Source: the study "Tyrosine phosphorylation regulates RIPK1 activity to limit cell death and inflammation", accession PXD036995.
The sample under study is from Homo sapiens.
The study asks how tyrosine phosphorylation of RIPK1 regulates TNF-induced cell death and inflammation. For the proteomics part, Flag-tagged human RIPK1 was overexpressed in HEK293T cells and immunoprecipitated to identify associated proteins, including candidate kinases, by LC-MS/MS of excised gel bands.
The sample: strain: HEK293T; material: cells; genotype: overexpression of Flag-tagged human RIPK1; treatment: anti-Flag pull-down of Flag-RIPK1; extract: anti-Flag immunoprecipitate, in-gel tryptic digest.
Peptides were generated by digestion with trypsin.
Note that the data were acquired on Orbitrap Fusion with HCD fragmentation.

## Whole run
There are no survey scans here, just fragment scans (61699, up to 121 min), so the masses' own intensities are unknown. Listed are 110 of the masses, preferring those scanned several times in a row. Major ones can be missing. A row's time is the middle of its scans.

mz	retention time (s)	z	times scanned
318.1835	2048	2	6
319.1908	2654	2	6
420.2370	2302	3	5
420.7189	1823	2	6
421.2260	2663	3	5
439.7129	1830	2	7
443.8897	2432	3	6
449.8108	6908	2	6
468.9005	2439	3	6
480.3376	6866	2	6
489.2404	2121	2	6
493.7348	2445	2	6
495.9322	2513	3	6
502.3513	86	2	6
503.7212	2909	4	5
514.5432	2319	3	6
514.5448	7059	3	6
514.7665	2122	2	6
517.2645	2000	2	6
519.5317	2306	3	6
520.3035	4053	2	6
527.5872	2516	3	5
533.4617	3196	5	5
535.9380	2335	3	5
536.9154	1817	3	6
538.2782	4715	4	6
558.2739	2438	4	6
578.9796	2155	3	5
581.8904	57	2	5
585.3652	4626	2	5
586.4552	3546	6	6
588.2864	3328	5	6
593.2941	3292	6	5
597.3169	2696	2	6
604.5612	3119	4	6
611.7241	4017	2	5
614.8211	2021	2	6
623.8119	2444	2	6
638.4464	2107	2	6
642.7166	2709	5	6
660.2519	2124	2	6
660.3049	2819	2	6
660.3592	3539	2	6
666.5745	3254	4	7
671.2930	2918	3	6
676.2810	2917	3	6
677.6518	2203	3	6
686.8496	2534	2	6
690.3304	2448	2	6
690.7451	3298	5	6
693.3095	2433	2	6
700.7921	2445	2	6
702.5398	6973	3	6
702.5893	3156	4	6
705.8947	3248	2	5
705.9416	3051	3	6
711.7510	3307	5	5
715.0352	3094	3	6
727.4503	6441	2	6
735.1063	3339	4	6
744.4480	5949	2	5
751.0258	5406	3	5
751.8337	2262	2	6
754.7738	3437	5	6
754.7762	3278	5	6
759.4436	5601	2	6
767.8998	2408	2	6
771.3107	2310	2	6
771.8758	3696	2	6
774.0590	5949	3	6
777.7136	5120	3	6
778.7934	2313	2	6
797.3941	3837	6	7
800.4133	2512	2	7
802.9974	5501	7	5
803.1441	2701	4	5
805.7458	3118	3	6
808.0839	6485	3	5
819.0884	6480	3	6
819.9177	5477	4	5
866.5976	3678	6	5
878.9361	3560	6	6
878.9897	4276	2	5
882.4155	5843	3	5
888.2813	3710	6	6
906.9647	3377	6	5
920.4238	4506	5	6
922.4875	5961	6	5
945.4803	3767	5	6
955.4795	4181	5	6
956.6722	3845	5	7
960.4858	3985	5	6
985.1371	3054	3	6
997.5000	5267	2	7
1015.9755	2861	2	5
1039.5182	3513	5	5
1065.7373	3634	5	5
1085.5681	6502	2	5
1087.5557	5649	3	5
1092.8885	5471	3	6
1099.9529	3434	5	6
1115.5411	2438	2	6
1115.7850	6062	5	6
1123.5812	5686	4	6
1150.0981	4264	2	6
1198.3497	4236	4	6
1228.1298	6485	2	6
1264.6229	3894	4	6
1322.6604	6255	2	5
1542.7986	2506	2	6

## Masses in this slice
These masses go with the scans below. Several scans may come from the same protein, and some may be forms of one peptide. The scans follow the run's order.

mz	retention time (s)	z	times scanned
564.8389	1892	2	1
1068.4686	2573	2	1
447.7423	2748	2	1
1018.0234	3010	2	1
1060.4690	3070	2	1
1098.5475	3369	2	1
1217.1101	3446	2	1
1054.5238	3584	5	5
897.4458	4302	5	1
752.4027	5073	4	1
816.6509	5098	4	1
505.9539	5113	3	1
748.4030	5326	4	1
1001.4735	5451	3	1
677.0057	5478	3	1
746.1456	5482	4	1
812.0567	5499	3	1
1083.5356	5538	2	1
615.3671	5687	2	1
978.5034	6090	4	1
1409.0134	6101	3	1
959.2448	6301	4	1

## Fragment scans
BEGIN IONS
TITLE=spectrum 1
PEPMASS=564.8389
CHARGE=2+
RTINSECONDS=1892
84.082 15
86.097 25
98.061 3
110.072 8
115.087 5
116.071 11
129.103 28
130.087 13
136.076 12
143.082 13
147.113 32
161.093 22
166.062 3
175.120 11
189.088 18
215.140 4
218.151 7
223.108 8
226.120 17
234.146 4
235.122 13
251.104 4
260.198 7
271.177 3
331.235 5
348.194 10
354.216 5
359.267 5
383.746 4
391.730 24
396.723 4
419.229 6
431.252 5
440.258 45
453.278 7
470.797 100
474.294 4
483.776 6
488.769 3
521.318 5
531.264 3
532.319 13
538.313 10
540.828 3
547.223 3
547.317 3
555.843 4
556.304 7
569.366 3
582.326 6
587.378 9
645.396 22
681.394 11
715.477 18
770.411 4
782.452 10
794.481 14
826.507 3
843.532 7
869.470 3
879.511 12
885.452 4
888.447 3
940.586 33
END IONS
Top candidate: STPQKLDVIK, near certain, 99%
Source protein: Serine/threonine-protein kinase Nek9 (NEK9, Q8TD19)
Fragment annotation: y8++ at 470.80, y8 at 940.59, y1 at 147.11, y1-H2O at 129.10, immonium L/I at 86.10, a2 at 161.09, b2 at 189.09, y6 at 715.48, int PQ at 226.12, immonium K-NH3 at 84.08, y1-NH3 at 130.09, int PQKLDV at 681.39, y5 at 587.38, y2 at 260.20, y7 at 843.53, int PQKLD at 582.33, y3 at 359.27, int PQK at 354.22, y9++ at 521.32, y4 at 474.29, b7 at 770.41, b8 at 869.47, y7-NH3 at 826.51, y5-H2O at 569.37
Apparently also in the isolation window: YSPHLLANSK/2 at m/z 565.31, with y2 at 234.15, b2 at 251.10, y4 at 419.23, y6 at 645.40, y7 at 782.45, y8 at 879.51

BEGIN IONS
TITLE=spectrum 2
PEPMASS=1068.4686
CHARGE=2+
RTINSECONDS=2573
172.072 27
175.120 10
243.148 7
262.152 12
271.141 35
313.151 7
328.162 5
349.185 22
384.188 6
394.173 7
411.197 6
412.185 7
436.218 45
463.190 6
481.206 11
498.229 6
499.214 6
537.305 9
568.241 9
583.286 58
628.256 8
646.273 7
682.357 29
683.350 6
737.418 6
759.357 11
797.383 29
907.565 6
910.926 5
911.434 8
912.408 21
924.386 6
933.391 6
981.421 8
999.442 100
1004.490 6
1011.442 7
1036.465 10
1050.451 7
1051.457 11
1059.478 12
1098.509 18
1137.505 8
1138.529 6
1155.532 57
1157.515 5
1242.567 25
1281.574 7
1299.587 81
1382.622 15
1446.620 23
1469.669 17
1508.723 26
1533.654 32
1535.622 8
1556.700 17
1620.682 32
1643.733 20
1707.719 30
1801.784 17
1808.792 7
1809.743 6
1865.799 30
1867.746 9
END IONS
Top candidate: NGVGTSSSM(+15.99)GSGVSDDVFSSSR, near certain, 99%
Source protein: Desmoplakin (DSP, P15924)
Fragment annotation: y9 at 999.44, y13 at 1299.59, y5 at 583.29, y11 at 1155.53, y4 at 436.22, b3 at 271.14, y16 at 1620.68, y15 at 1533.65, y17 at 1707.72, y19 at 1865.80, y7 at 797.38, y6 at 682.36, b2 at 172.07, y12 at 1242.57, y14 at 1446.62, y3 at 349.19, y8 at 912.41, y10 at 1098.51, y19-CH4SO at 1801.78, y14-CH4SO at 1382.62, y2 at 262.15, parent-CH4SO++ at 1036.47, y1 at 175.12, b17-H2O at 1535.62, a3 at 243.15, y21++ at 1011.44, y13-H2O at 1281.57, b5-NH3 at 412.19, y19-H2O++ at 924.39, b6-H2O at 498.23, y19++ at 933.39, b5-H2O at 411.20, b6-NH3 at 499.21, b4 at 328.16

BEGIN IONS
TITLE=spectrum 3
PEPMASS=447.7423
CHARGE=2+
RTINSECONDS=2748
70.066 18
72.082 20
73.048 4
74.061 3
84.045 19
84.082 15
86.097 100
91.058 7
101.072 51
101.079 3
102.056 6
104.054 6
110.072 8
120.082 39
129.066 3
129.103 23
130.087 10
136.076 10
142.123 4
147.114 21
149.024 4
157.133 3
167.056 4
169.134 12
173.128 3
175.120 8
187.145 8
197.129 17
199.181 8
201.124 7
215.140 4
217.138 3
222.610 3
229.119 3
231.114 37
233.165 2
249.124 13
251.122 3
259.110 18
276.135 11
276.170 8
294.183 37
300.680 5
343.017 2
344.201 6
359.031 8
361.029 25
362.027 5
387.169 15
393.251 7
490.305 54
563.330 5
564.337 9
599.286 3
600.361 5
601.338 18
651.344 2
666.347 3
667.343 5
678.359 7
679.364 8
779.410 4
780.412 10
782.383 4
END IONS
Top candidate: EFQPVFK, near certain, 99%
Source protein: HEAT repeat-containing protein 3 (HEATR3, Q7Z4Q2)
Fragment annotation: y4 at 490.31, immonium Q at 101.07, immonium F at 120.08, y2 at 294.18, y1-H2O at 129.10, y1 at 147.11, immonium V at 72.08, immonium E-H2O at 84.05, immonium P at 70.07, b2-H2O at 259.11, y5-NH3 at 601.34, b3-H2O at 387.17, immonium K-NH3 at 84.08, a2 at 249.12, y1-NH3 at 130.09, y2-H2O at 276.17, y3 at 393.25, a1 at 102.06

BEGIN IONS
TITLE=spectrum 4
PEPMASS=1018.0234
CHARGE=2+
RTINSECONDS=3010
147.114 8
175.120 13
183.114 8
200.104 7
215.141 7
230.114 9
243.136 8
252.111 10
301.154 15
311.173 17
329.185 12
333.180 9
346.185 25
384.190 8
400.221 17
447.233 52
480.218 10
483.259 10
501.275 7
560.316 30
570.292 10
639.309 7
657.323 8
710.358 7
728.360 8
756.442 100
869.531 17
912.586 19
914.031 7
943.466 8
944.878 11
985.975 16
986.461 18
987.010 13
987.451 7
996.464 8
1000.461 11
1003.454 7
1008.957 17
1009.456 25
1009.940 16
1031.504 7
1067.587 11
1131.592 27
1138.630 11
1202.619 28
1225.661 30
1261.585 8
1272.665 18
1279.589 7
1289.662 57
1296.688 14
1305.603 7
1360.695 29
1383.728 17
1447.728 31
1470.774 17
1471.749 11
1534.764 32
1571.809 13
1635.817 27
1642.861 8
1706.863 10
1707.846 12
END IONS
Top candidate: VTQATSSASADM(+15.99)LPVITGNR, very likely, 90%
Source protein: Inositol polyphosphate-4-phosphatase type I A (INPP4A, Q96PE3)
Fragment annotation: y7 at 756.44, y12 at 1289.66, y4 at 447.23, y15 at 1534.76, y14 at 1447.73, y12-CH4SO at 1225.66, y5 at 560.32, y13 at 1360.70, y11 at 1202.62, y10 at 1131.59, y16 at 1635.82, y3 at 346.19, y8 at 869.53, y14-CH4SO at 1383.73, y15-CH4SO at 1470.77, b4 at 400.22, b3-H2O at 311.17, int TQA at 301.15, y1 at 175.12, y16-CH4SO at 1571.81, b3 at 329.19, y10-CH4SO at 1067.59, y11-CH4SO at 1138.63, b5-H2O at 483.26, y17 at 1706.86, b6-H2O at 570.29, int TQ at 230.11, b8-H2O at 728.36, b7-H2O at 657.32, b13-H2O at 1261.59, b2-H2O at 183.11, y17-CH4SO at 1642.86, b5 at 501.28, b13 at 1279.59, int IT at 215.14, int QA at 200.10

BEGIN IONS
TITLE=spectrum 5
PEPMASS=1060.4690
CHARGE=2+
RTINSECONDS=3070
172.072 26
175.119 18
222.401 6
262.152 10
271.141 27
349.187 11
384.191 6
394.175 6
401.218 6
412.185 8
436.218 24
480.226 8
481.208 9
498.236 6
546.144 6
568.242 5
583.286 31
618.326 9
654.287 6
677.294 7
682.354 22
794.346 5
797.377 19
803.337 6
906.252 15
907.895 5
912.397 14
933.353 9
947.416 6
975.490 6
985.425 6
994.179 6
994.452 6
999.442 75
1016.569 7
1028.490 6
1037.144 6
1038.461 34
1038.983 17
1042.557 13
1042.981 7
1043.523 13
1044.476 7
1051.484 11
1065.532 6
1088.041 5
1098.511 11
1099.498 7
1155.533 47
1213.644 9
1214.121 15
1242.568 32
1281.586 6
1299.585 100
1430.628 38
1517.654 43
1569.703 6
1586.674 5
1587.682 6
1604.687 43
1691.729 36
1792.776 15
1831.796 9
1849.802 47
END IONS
Compared with scan 2, the neutral mass is about 16.00 Da lighter. The peaks in common include scan 2's y5, y6, y7, y9, y10, y11, y12 and y13. Shifted by that mass: that scan's y14 to 1430.63, y15 to 1517.65, y16 to 1604.69, y17 to 1691.73, y19 to 1849.80.
Top candidate: NGVGTSSSMGSGVSDDVFSSSR, near certain, 99%
Source protein: Desmoplakin (DSP, P15924)
Fragment annotation: y13 at 1299.59, y9 at 999.44, y11 at 1155.53, y19 at 1849.80, y15 at 1517.65, y16 at 1604.69, y14 at 1430.63, y17 at 1691.73, y12 at 1242.57, y5 at 583.29, b3 at 271.14, b2 at 172.07, y4 at 436.22, y6 at 682.35, y7 at 797.38, y1 at 175.12, y18 at 1792.78, y10 at 1098.51, y3 at 349.19, y2 at 262.15, y19-H2O at 1831.80, b5-NH3 at 412.19, b9-H2O at 803.34, y13-H2O at 1281.59, y16-NH3 at 1587.68, b6-H2O at 498.24, y16-H2O at 1586.67, y16-NH3++ at 794.35

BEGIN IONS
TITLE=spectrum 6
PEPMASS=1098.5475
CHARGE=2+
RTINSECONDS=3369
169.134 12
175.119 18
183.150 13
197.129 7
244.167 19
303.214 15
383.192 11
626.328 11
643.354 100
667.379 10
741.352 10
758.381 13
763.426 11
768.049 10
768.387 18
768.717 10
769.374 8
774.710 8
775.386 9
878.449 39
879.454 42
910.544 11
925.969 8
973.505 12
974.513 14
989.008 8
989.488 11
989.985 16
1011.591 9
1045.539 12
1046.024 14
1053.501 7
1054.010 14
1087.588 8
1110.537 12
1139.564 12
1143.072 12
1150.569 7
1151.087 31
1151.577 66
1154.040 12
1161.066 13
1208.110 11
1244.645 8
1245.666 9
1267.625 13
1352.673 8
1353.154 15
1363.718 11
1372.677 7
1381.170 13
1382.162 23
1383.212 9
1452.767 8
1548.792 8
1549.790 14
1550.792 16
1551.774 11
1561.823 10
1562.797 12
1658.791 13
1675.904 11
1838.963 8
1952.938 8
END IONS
Top candidate: LGLDSEEDYYTPQKVDVPK, toss-up, 60%
Source protein: Serine/threonine-protein kinase Nek9 (NEK9, Q8TD19), if the peptide is right
Fragment annotation: y2 at 244.17, y8 at 910.54, y9 at 1011.59, b17 at 1952.94

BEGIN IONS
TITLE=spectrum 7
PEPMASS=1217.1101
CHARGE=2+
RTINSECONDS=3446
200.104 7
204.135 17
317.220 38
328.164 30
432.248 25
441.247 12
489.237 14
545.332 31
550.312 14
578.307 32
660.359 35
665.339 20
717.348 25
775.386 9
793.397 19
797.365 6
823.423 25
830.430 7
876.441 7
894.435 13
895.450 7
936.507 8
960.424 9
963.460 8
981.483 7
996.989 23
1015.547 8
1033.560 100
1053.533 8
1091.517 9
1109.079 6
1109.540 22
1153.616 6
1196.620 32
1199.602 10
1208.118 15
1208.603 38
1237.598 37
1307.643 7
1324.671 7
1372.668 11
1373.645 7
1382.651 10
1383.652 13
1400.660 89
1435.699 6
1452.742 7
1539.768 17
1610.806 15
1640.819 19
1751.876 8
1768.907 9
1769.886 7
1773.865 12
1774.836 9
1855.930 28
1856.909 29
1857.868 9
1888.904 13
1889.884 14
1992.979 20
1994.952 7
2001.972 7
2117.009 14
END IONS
Top candidate: AQQIHSQTSQQYPLYDLDLGK, near certain, 99%
Source protein: Desmoplakin (DSP, P15924)
Fragment annotation: y9 at 1033.56, b12 at 1400.66, parent-NH3++ at 1208.60, y3 at 317.22, b11 at 1237.60, y6 at 660.36, y10 at 1196.62, b5 at 578.31, y5 at 545.33, b3 at 328.16, y16 at 1855.93, int PLYDLD at 717.35, y4 at 432.25, y7 at 823.42, y17++ at 996.99, b10 at 1109.54, b6 at 665.34, y17 at 1992.98, y14 at 1640.82, b7 at 793.40, y13 at 1539.77, y2 at 204.14, b14 at 1610.81, a5 at 550.31, b18 at 2117.01, int PLYD at 489.24, b16 at 1888.90, b12-H2O isotope at 1383.65, b15 at 1773.87, b4 at 441.25, a12 at 1372.67, b12-H2O at 1382.65, b10-H2O at 1091.52, b7-H2O at 775.39, y9-H2O at 1015.55, y8 at 936.51, b9-H2O at 963.46, y18++ at 1053.53, y11 at 1324.67, y12 at 1452.74, b9 at 981.48, b8-H2O at 876.44, b2 at 200.10, b17 at 2001.97

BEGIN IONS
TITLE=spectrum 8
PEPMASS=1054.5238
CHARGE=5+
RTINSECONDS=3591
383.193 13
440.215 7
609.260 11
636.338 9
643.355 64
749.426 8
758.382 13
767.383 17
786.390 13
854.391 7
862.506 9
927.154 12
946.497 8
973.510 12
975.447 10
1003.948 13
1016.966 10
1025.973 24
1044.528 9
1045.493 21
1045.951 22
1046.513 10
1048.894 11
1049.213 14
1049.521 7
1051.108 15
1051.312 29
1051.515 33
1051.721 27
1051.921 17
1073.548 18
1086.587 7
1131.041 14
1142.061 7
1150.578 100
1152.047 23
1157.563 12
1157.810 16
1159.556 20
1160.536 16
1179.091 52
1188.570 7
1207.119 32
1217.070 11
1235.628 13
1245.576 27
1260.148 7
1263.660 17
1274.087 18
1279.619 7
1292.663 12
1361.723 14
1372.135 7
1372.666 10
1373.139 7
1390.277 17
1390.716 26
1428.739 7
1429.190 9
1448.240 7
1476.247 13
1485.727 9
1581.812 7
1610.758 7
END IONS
Top candidate: no peptide assigned

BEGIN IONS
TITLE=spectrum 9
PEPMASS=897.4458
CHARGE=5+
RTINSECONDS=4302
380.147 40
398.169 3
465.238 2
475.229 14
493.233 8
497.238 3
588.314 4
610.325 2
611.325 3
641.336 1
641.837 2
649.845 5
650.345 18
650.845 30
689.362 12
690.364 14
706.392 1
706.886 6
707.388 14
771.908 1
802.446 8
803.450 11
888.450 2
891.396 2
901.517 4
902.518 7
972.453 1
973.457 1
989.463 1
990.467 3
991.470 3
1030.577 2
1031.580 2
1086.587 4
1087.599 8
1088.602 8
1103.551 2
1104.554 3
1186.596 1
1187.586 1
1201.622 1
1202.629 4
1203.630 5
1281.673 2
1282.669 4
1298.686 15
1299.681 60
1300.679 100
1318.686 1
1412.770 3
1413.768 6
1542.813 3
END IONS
Top candidate: not identified

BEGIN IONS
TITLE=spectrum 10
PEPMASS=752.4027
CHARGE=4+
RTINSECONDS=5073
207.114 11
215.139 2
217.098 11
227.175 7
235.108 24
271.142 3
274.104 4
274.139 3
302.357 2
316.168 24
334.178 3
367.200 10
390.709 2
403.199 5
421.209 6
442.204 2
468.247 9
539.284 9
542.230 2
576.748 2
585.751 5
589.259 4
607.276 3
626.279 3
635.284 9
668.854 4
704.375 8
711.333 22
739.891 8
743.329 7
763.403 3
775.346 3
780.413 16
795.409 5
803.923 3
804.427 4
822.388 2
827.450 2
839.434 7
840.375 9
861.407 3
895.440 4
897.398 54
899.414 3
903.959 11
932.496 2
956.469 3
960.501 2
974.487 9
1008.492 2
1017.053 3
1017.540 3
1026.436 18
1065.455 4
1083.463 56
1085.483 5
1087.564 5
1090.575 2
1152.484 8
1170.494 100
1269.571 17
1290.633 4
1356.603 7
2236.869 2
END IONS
Top candidate: LISPESTVM(+15.99)LLEAQAATGGIIDPHRNEK, very likely, 90%
Source protein: Desmoplakin (DSP, P15924)
Fragment annotation: y6 at 780.41, y17++ at 903.96, b9 at 974.49, y13++ at 704.38, y14++ at 739.89, b2 at 227.18, y16++ at 839.43, b10 at 1087.56, y15-NH3++ at 795.41, y15++ isotope at 804.43, y7 at 895.44, y12++ at 668.85, y19++ at 1017.05, b9-H2O at 956.47, y15++ at 803.92, y6++ at 390.71, y18++ at 960.50, b8 at 827.45, y20++ at 1090.58
Apparently also in the isolation window: FSVSGEGEGDATYGK/2 at m/z 752.34, with b2 at 235.11, b3 at 334.18, y3 at 367.20, b4 at 421.21, y4 at 468.25, y5 at 539.28, b6 at 607.28, y7 at 711.33, y8 at 840.38, y9 at 897.40, y10 at 1026.44, y11 at 1083.46, y12 at 1170.49

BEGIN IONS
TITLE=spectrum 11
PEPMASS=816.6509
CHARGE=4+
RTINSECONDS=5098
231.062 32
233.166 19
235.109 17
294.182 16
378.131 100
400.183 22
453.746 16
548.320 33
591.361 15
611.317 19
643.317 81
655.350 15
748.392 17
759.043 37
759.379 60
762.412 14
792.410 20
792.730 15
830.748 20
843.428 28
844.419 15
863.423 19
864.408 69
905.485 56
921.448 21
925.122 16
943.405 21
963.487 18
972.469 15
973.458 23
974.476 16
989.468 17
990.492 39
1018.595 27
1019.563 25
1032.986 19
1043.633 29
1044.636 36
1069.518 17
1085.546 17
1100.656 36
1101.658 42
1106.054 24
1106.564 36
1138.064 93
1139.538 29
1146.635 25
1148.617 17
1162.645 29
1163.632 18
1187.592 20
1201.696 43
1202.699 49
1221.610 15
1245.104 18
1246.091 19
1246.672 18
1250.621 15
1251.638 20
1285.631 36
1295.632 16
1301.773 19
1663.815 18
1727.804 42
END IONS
Top candidate: DDFLGQVDVPLSHLPTEDPTM(+15.99)ERPYTFK, very likely, 90%
Source protein: E3 ubiquitin-protein ligase NEDD4-like (NEDD4L, Q96PU5)
Fragment annotation: b3 at 378.13, y19++ at 1138.06, y10++ at 643.32, y14++ at 864.41, y19+++ isotope at 759.38, y14 at 1727.80, y19+++ at 759.04, y10 at 1285.63, y19-CH4SO++ isotope at 1106.56, int PLSHL at 548.32, b2 at 231.06, y19-CH4SO++ at 1106.05, int GQVD at 400.18, y20++ at 1187.59, y10-CH4SO++ at 611.32, y22+++ at 863.42, y17++ at 1032.99, y21++ at 1245.10, b9 at 989.47, y8-H2O at 1069.52, y24+++ at 925.12, y2 at 294.18, y5 at 655.35

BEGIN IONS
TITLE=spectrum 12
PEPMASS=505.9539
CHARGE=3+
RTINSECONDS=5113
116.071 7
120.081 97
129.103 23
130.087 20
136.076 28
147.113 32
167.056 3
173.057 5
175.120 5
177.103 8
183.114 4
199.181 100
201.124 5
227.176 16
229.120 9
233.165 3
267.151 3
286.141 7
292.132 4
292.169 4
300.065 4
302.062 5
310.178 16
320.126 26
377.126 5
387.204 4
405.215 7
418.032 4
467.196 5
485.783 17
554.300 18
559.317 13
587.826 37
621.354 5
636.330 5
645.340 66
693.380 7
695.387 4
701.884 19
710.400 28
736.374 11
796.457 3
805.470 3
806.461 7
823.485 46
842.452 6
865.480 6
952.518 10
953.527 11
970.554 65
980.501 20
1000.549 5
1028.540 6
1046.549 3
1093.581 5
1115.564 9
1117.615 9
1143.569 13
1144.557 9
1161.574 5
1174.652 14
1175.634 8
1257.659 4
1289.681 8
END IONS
Top candidate: LLDGFFIRPFYK, near certain, 99%
Source protein: E3 ubiquitin-protein ligase NEDD4-like (NEDD4L, Q96PU5) (or a close relative)
Fragment annotation: a2 at 199.18, immonium F at 120.08, y10++ at 645.34, y7 at 970.55, y6 at 823.49, y9++ at 587.83, y1 at 147.11, immonium Y at 136.08, y5 at 710.40, int DGF at 320.13, y1-H2O at 129.10, y1-NH3 at 130.09, y11++ at 701.88, y4 at 554.30, y7++ at 485.78, b2 at 227.18, y2 at 310.18, y9 at 1174.65, y8++ at 559.32, y7-NH3 at 953.53, int LD at 229.12, y8 at 1117.62, y10 at 1289.68, int LDG at 286.14, y5-NH3 at 693.38, y6-NH3 at 806.46, int LD-CO at 201.12, y10-H2O++ at 636.33, int DGFF at 467.20, int DG at 173.06, y2-H2O at 292.17

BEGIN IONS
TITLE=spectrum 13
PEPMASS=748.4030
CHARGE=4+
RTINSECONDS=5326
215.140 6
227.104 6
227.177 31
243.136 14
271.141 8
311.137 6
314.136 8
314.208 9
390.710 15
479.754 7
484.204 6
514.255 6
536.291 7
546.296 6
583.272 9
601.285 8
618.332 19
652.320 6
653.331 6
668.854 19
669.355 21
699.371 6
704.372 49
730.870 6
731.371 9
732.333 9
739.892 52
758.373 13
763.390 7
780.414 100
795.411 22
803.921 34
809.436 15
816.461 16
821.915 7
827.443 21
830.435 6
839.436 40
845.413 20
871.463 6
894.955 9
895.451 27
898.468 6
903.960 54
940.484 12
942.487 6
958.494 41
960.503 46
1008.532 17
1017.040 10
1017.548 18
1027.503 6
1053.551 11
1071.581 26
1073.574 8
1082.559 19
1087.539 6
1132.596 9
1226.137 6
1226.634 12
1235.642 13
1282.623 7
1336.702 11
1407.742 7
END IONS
Relative to scan 10, this peptide measures about 16.00 Da lighter. The peaks in common include scan 10's y12++, y13++, y14++, y15++, y16++, y17++, y18++ and y19++. Shifted by that mass, divided by the ion's charge: scan 10's b9 to 958.49, b10 to 1071.58, y20++ to 1082.56.
Top candidate: LISPESTVMLLEAQAATGGIIDPHRNEK, near certain, 99%
Source protein: Desmoplakin (DSP, P15924)
Fragment annotation: y6 at 780.41, y17++ at 903.96, y14++ at 739.89, y13++ at 704.37, y18++ at 960.50, b9 at 958.49, y16++ at 839.44, y15++ at 803.92, b2 at 227.18, y7 at 895.45, b10 at 1071.58, y15-NH3++ at 795.41, b8 at 827.44, y12++ isotope at 669.36, y20++ at 1082.56, y11++ at 618.33, y12++ at 668.85, y19++ isotope at 1017.55, y8 at 1008.53, b8-H2O at 809.44, y6++ at 390.71, int LE at 243.14, y11 at 1235.64, b9-H2O at 940.48, y23++ isotope at 1226.63, y12 at 1336.70, b10-H2O at 1053.55, y19++ at 1017.04, b3 at 314.21, y17-H2O++ at 894.96, y14-NH3++ at 731.37, int SPE at 314.14, y20-H2O++ at 1073.57, int AQA at 271.14, y13 at 1407.74, y15+++ at 536.29, y6-NH3 at 763.39, int PE at 227.10, int LE-CO at 215.14, y23++ at 1226.14, int PESTV at 514.26, y4 at 546.30, y16-H2O++ at 830.44

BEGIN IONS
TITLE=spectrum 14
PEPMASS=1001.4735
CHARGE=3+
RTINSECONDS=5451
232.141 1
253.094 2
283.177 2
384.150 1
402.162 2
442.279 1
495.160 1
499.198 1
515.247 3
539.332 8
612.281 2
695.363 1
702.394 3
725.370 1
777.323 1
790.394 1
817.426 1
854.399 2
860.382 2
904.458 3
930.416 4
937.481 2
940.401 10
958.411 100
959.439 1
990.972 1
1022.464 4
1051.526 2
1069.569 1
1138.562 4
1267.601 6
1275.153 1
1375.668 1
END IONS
Top candidate: DHFC(+57.02)ELDDERSPAAQYVDLLLNPER, toss-up, 60%
Source protein: ERO1-like protein beta (ERO1B, Q86YB8), if the peptide is right
Fragment annotation: y4 at 515.25, b2 at 253.09, y23++ at 1375.67

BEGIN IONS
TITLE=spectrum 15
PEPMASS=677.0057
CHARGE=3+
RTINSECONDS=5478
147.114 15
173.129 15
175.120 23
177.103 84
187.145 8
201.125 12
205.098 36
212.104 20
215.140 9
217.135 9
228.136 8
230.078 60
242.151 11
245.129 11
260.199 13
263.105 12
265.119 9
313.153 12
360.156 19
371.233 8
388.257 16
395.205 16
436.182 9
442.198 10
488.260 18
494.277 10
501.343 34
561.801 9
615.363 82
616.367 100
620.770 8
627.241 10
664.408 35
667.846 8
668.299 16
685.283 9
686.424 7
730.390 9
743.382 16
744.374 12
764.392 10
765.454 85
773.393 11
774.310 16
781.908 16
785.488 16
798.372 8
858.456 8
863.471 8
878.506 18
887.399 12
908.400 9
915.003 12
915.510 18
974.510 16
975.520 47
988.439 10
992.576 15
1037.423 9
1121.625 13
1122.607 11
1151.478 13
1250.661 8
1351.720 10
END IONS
Top candidate: GFFDPNTEENLTYLQLK, near certain, 99%
Source protein: Desmoplakin (DSP, P15924)
Fragment annotation: y6 at 765.45, a2 at 177.10, b2 at 205.10, y5 at 664.41, y4 at 501.34, int FDP at 360.16, y3 at 388.26, y13++ at 781.91, y1 at 147.11, y8 at 992.58, y9 at 1121.63, b10 at 1151.48, y2 at 260.20, int PNT at 313.15, y13-NH3++ at 773.39, y11 at 1351.72, int PNTE at 442.20, int PNTEEN at 685.28, b9 at 1037.42, y3-NH3 at 371.23, y10 at 1250.66, y11-NH3++ at 667.85

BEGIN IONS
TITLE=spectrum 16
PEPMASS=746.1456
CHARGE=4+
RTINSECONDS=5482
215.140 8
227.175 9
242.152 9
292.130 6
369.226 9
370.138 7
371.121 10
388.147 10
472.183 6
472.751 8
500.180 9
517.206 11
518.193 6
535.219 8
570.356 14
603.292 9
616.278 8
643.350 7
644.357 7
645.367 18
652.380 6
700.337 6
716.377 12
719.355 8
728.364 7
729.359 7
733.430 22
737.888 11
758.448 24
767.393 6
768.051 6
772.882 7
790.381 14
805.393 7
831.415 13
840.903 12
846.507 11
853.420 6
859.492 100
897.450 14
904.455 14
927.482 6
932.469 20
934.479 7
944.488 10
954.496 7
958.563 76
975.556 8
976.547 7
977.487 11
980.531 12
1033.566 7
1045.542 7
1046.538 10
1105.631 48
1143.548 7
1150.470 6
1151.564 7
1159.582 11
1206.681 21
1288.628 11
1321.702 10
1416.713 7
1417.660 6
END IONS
Top candidate: QIVTQYQTIILTYQENLTDLHQYR, near certain, 99%
Source protein: Inositol polyphosphate-4-phosphatase type I A (INPP4A, Q96PE3)
Fragment annotation: y7 at 932.47, y12++ at 790.38, y14++ at 897.45, y6 at 831.42, y13++ at 840.90, y5 at 716.38, y10 at 1288.63, y9 at 1159.58, b8-H2O at 944.49, b2 at 242.15, y4 at 603.29, y8 at 1045.54, y11 at 1416.71, y11-NH3++ at 700.34

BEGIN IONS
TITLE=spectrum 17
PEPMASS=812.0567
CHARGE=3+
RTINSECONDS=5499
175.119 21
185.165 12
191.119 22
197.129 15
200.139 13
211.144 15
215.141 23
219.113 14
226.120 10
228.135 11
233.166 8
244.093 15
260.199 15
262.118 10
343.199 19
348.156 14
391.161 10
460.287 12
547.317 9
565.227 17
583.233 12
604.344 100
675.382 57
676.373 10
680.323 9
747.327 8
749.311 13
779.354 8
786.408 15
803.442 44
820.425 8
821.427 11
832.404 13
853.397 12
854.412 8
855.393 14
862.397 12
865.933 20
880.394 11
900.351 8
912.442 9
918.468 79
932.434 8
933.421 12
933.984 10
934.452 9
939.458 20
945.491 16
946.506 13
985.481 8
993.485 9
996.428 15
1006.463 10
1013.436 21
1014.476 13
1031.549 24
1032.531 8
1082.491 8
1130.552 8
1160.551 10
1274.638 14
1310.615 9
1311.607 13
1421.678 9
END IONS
Top candidate: AFEYNM(+15.99)QIFNELDQAGSTLAR, near certain, 99%
Source protein: Heme oxygenase 2 (HMOX2, P30519)
Fragment annotation: y6 at 604.34, y9 at 918.47, y7 at 675.38, y8 at 803.44, y10 at 1031.55, int TL at 215.14, a2 at 191.12, y1 at 175.12, b8 at 1013.44, b8-NH3 at 996.43, y8-NH3 at 786.41, int TL-H2O at 197.13, int NE at 244.09, b3 at 348.16, b2 at 219.11, y12 at 1274.64, y4 at 460.29, int FN at 262.12, int FNE at 391.16, y13 at 1421.68, y5 at 547.32, b7 at 900.35

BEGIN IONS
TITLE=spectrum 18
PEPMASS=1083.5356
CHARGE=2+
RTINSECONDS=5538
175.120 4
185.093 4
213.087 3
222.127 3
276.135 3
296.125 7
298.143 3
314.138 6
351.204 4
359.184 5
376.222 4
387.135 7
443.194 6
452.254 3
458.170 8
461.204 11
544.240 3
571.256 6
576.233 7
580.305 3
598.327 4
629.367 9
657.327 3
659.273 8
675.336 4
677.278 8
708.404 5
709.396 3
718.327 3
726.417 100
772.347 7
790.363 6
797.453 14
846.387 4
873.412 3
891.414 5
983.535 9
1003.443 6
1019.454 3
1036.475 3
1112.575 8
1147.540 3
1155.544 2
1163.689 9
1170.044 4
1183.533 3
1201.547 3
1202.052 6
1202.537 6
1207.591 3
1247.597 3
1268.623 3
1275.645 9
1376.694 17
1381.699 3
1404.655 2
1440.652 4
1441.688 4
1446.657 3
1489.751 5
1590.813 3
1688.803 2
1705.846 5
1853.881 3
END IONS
Top candidate: DPTFDTITYEWAPPGVTQK, near certain, 99%
Source protein: LIM and cysteine-rich domains protein 1 (LMCD1, Q9NZU5)
Fragment annotation: y7 at 726.42, y12 at 1376.69, y8 at 797.45, b4 at 461.20, y6 at 629.37, y9 at 983.54, y11 at 1275.65, b6 at 677.28, b6-H2O at 659.27, y10 at 1112.58, b3-H2O at 296.13, b7-H2O at 772.35, b5 at 576.23, b4-H2O at 443.19, b3 at 314.14, b7 at 790.36, y7-H2O at 708.40, y15 at 1705.85, b8 at 891.41, int PPGV at 351.20, y3 at 376.22, int PTFDTI at 675.34, b12 at 1440.65, a2 at 185.09, b2 at 213.09, b8-H2O at 873.41, b9-H2O at 1036.48, b10 at 1183.53, y14 at 1590.81, int PPGVT at 452.25, y7-NH3 at 709.40, y15-NH3 at 1688.80

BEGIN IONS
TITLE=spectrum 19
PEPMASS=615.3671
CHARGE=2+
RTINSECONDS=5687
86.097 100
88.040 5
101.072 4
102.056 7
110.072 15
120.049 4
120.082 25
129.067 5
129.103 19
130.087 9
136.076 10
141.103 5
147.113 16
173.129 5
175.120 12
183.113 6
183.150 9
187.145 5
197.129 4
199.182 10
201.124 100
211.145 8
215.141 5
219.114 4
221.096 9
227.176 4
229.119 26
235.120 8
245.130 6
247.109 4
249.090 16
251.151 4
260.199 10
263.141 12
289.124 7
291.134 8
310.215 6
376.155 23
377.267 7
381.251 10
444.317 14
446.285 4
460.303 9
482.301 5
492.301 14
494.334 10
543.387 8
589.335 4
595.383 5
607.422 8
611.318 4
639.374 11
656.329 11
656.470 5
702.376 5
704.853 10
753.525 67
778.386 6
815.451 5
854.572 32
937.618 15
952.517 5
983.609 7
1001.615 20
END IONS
Top candidate: DIM(+15.99)TPLVALLK, near certain, 99%
Source protein: HEAT repeat-containing protein 3 (HEATR3, Q7Z4Q2)
Fragment annotation: immonium L/I at 86.10, a2 at 201.12, y7 at 753.53, y8 at 854.57, b2 at 229.12, b3 at 376.16, y9 at 1001.62, y1-H2O at 129.10, y1 at 147.11, int M(+15.99)T at 249.09, y9-H2O++ at 492.30, y4 at 444.32, y2 at 260.20, int PLVAL at 494.33, int LL-CO at 199.18, int PLVA at 381.25, int PL-CO at 183.15, y1-NH3 at 130.09, int M(+15.99)T-CO at 221.10, int PLVALL at 607.42, y5 at 543.39, int PL at 211.15, y7++ at 377.27, int PLV at 310.22, y6 at 656.47, b9-H2O at 952.52, a1 at 88.04, int LL at 227.18

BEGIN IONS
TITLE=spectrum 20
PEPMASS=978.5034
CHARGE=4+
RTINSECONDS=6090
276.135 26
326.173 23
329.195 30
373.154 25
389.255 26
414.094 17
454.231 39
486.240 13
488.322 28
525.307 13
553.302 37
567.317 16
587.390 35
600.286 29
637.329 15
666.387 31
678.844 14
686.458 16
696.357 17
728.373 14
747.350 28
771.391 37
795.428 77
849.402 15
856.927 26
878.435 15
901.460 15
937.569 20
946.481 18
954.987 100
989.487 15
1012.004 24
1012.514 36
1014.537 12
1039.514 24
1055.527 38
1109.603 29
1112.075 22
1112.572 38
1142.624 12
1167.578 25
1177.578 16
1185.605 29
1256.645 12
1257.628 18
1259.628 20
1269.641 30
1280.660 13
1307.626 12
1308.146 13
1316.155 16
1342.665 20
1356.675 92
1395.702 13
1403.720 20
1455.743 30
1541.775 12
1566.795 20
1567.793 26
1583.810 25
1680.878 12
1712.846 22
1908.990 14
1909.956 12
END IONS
Top candidate: VAGPEVLEPM(+15.99)QLNFFLSNPVEQVSC(+57.02)GDNHVVVLTR, near certain, 99%
Source protein: Serine/threonine-protein kinase Nek9 (NEK9, Q8TD19)
Fragment annotation: y17++ at 954.99, y12 at 1356.68, b8 at 795.43, b5 at 454.23, y19++ at 1055.53, y20++ isotope at 1112.57, b6 at 553.30, y18++ isotope at 1012.51, y5 at 587.39, b7 at 666.39, y13 at 1455.74, y11 at 1269.64, y21++ at 1185.61, int PM(+15.99)QLN at 600.29, y10 at 1109.60, int PM(+15.99)QLNF at 747.35, y4 at 488.32, y15++ at 856.93, y3 at 389.26, y14 at 1583.81, int PM(+15.99)Q at 373.15, b11 at 1167.58, b10 at 1039.51, y18++ at 1012.00, int PEV at 326.17, y15 at 1712.85, y20++ at 1112.08, y8 at 937.57, y17-NH3++ at 946.48, y23++ at 1316.16, y6 at 686.46, y12++ at 678.84, y13++ at 728.37, int PM(+15.99)QL at 486.24, b12 at 1280.66, a6 at 525.31, b14 at 1541.78

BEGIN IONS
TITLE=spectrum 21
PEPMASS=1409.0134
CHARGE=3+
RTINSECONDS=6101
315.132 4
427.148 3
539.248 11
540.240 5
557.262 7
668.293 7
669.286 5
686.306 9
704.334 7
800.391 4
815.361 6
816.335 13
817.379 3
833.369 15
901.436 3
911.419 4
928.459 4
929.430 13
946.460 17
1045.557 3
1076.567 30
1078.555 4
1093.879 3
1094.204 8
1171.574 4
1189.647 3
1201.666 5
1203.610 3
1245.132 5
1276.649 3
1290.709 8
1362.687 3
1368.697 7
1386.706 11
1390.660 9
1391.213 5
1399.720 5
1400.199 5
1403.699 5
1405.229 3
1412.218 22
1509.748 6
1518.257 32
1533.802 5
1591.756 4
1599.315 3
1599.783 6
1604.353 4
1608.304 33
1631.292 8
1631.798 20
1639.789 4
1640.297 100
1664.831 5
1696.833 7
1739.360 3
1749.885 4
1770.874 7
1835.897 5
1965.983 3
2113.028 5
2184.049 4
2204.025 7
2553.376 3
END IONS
Top candidate: ELENAEFIPM(+15.99)PDSPSPLSAAFSESEKDTLPYEELQGLK, very likely, 90%
Source protein: Serine/threonine-protein kinase Nek9 (NEK9, Q8TD19)
Fragment annotation: y30++ at 1640.30, y28++ at 1518.26, y9 at 1076.57, y26++ at 1412.22, y30-NH3++ at 1631.80, b8 at 946.46, b7 at 833.37, b7-NH3 at 816.34, b8-NH3 at 929.43, b5-H2O at 539.25, b6 at 686.31, y11 at 1290.71, y30-H2O++ at 1631.29, y31++ at 1696.83, b5 at 557.26, y25++ at 1368.70, b6-H2O at 668.29, y28-NH3++ at 1509.75, b7-H2O at 815.36, y26-NH3++ at 1403.70, b5-NH3 at 540.24, y18 at 2113.03, y13 at 1533.80, y31-CH4SO++ at 1664.83, y19 at 2184.05, y29++ at 1591.76, y21++ at 1171.57, b8-H2O at 928.46, y15 at 1749.89, int ENA at 315.13, y10 at 1189.65, y17 at 1965.98, y23++ at 1276.65

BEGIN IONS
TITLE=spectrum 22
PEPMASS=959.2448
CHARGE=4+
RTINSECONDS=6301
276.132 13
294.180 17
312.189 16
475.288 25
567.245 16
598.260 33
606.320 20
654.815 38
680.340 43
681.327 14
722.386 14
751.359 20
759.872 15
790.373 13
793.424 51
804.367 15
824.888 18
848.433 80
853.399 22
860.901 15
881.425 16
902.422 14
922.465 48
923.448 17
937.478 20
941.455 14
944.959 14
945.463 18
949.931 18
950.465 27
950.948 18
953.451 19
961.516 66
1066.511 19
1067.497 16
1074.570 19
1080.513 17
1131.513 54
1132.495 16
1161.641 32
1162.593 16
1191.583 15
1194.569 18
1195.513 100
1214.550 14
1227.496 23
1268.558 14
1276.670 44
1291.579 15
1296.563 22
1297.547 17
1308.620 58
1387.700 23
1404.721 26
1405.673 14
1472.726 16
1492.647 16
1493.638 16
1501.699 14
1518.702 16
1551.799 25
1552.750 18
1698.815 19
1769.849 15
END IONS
Top candidate: unknown

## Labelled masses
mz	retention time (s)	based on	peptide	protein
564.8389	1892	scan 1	STPQKLDVIK	NEK9
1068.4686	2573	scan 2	NGVGTSSSM(+15.99)GSGVSDDVFSSSR	DSP
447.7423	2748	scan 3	EFQPVFK	HEATR3
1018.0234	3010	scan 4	VTQATSSASADM(+15.99)LPVITGNR	INPP4A
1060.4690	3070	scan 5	NGVGTSSSMGSGVSDDVFSSSR	DSP
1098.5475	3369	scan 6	LGLDSEEDYYTPQKVDVPK (uncertain)	NEK9, if the peptide is right
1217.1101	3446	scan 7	AQQIHSQTSQQYPLYDLDLGK	DSP
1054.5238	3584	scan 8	unassigned	-
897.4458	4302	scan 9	unassigned	-
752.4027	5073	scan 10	LISPESTVM(+15.99)LLEAQAATGGIIDPHRNEK	DSP
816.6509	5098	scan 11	DDFLGQVDVPLSHLPTEDPTM(+15.99)ERPYTFK	NEDD4L
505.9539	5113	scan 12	LLDGFFIRPFYK	NEDD4L (or a close relative)
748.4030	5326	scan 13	LISPESTVMLLEAQAATGGIIDPHRNEK	DSP
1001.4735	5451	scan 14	DHFC(+57.02)ELDDERSPAAQYVDLLLNPER (uncertain)	ERO1B, if the peptide is right
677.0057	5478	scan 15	GFFDPNTEENLTYLQLK	DSP
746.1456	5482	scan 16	QIVTQYQTIILTYQENLTDLHQYR	INPP4A
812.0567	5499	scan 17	AFEYNM(+15.99)QIFNELDQAGSTLAR	HMOX2
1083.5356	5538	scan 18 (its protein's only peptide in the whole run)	DPTFDTITYEWAPPGVTQK	LMCD1 (rests on one peptide)
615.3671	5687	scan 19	DIM(+15.99)TPLVALLK	HEATR3
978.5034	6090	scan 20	VAGPEVLEPM(+15.99)QLNFFLSNPVEQVSC(+57.02)GDNHVVVLTR	NEK9
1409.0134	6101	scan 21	ELENAEFIPM(+15.99)PDSPSPLSAAFSESEKDTLPYEELQGLK	NEK9
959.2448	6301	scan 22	unassigned	-

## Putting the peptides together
- Scans 1, 20 and 21: 3 peptides of Serine/threonine-protein kinase Nek9 (NEK9, Q8TD19). These scans cover residues 357-366, 463-497 and 815-852 of its 979 residues. Scan 6 may belong here too.
- Scans 2, 5, 7, 10, 13 and 15: 4 peptides of Desmoplakin (DSP, P15924). These scans cover residues 835-855, 2039-2066, 2414-2430 and 2565-2586 of its 2871 residues.
- Scans 3 and 19: 2 peptides of HEAT repeat-containing protein 3 (HEATR3, Q7Z4Q2). These scans cover residues 122-132 and 632-638 of its 680 residues.
- Scans 4 and 16: 2 peptides of Inositol polyphosphate-4-phosphatase type I A (INPP4A, Q96PE3). These scans cover residues 293-316 and 746-765 of its 977 residues.
- Scans 11 and 12: 2 peptides of E3 ubiquitin-protein ligase NEDD4-like (NEDD4L, Q96PU5). These scans cover residues 102-129 and 726-737 of its 975 residues. 1 of the peptides could also come from a close relative.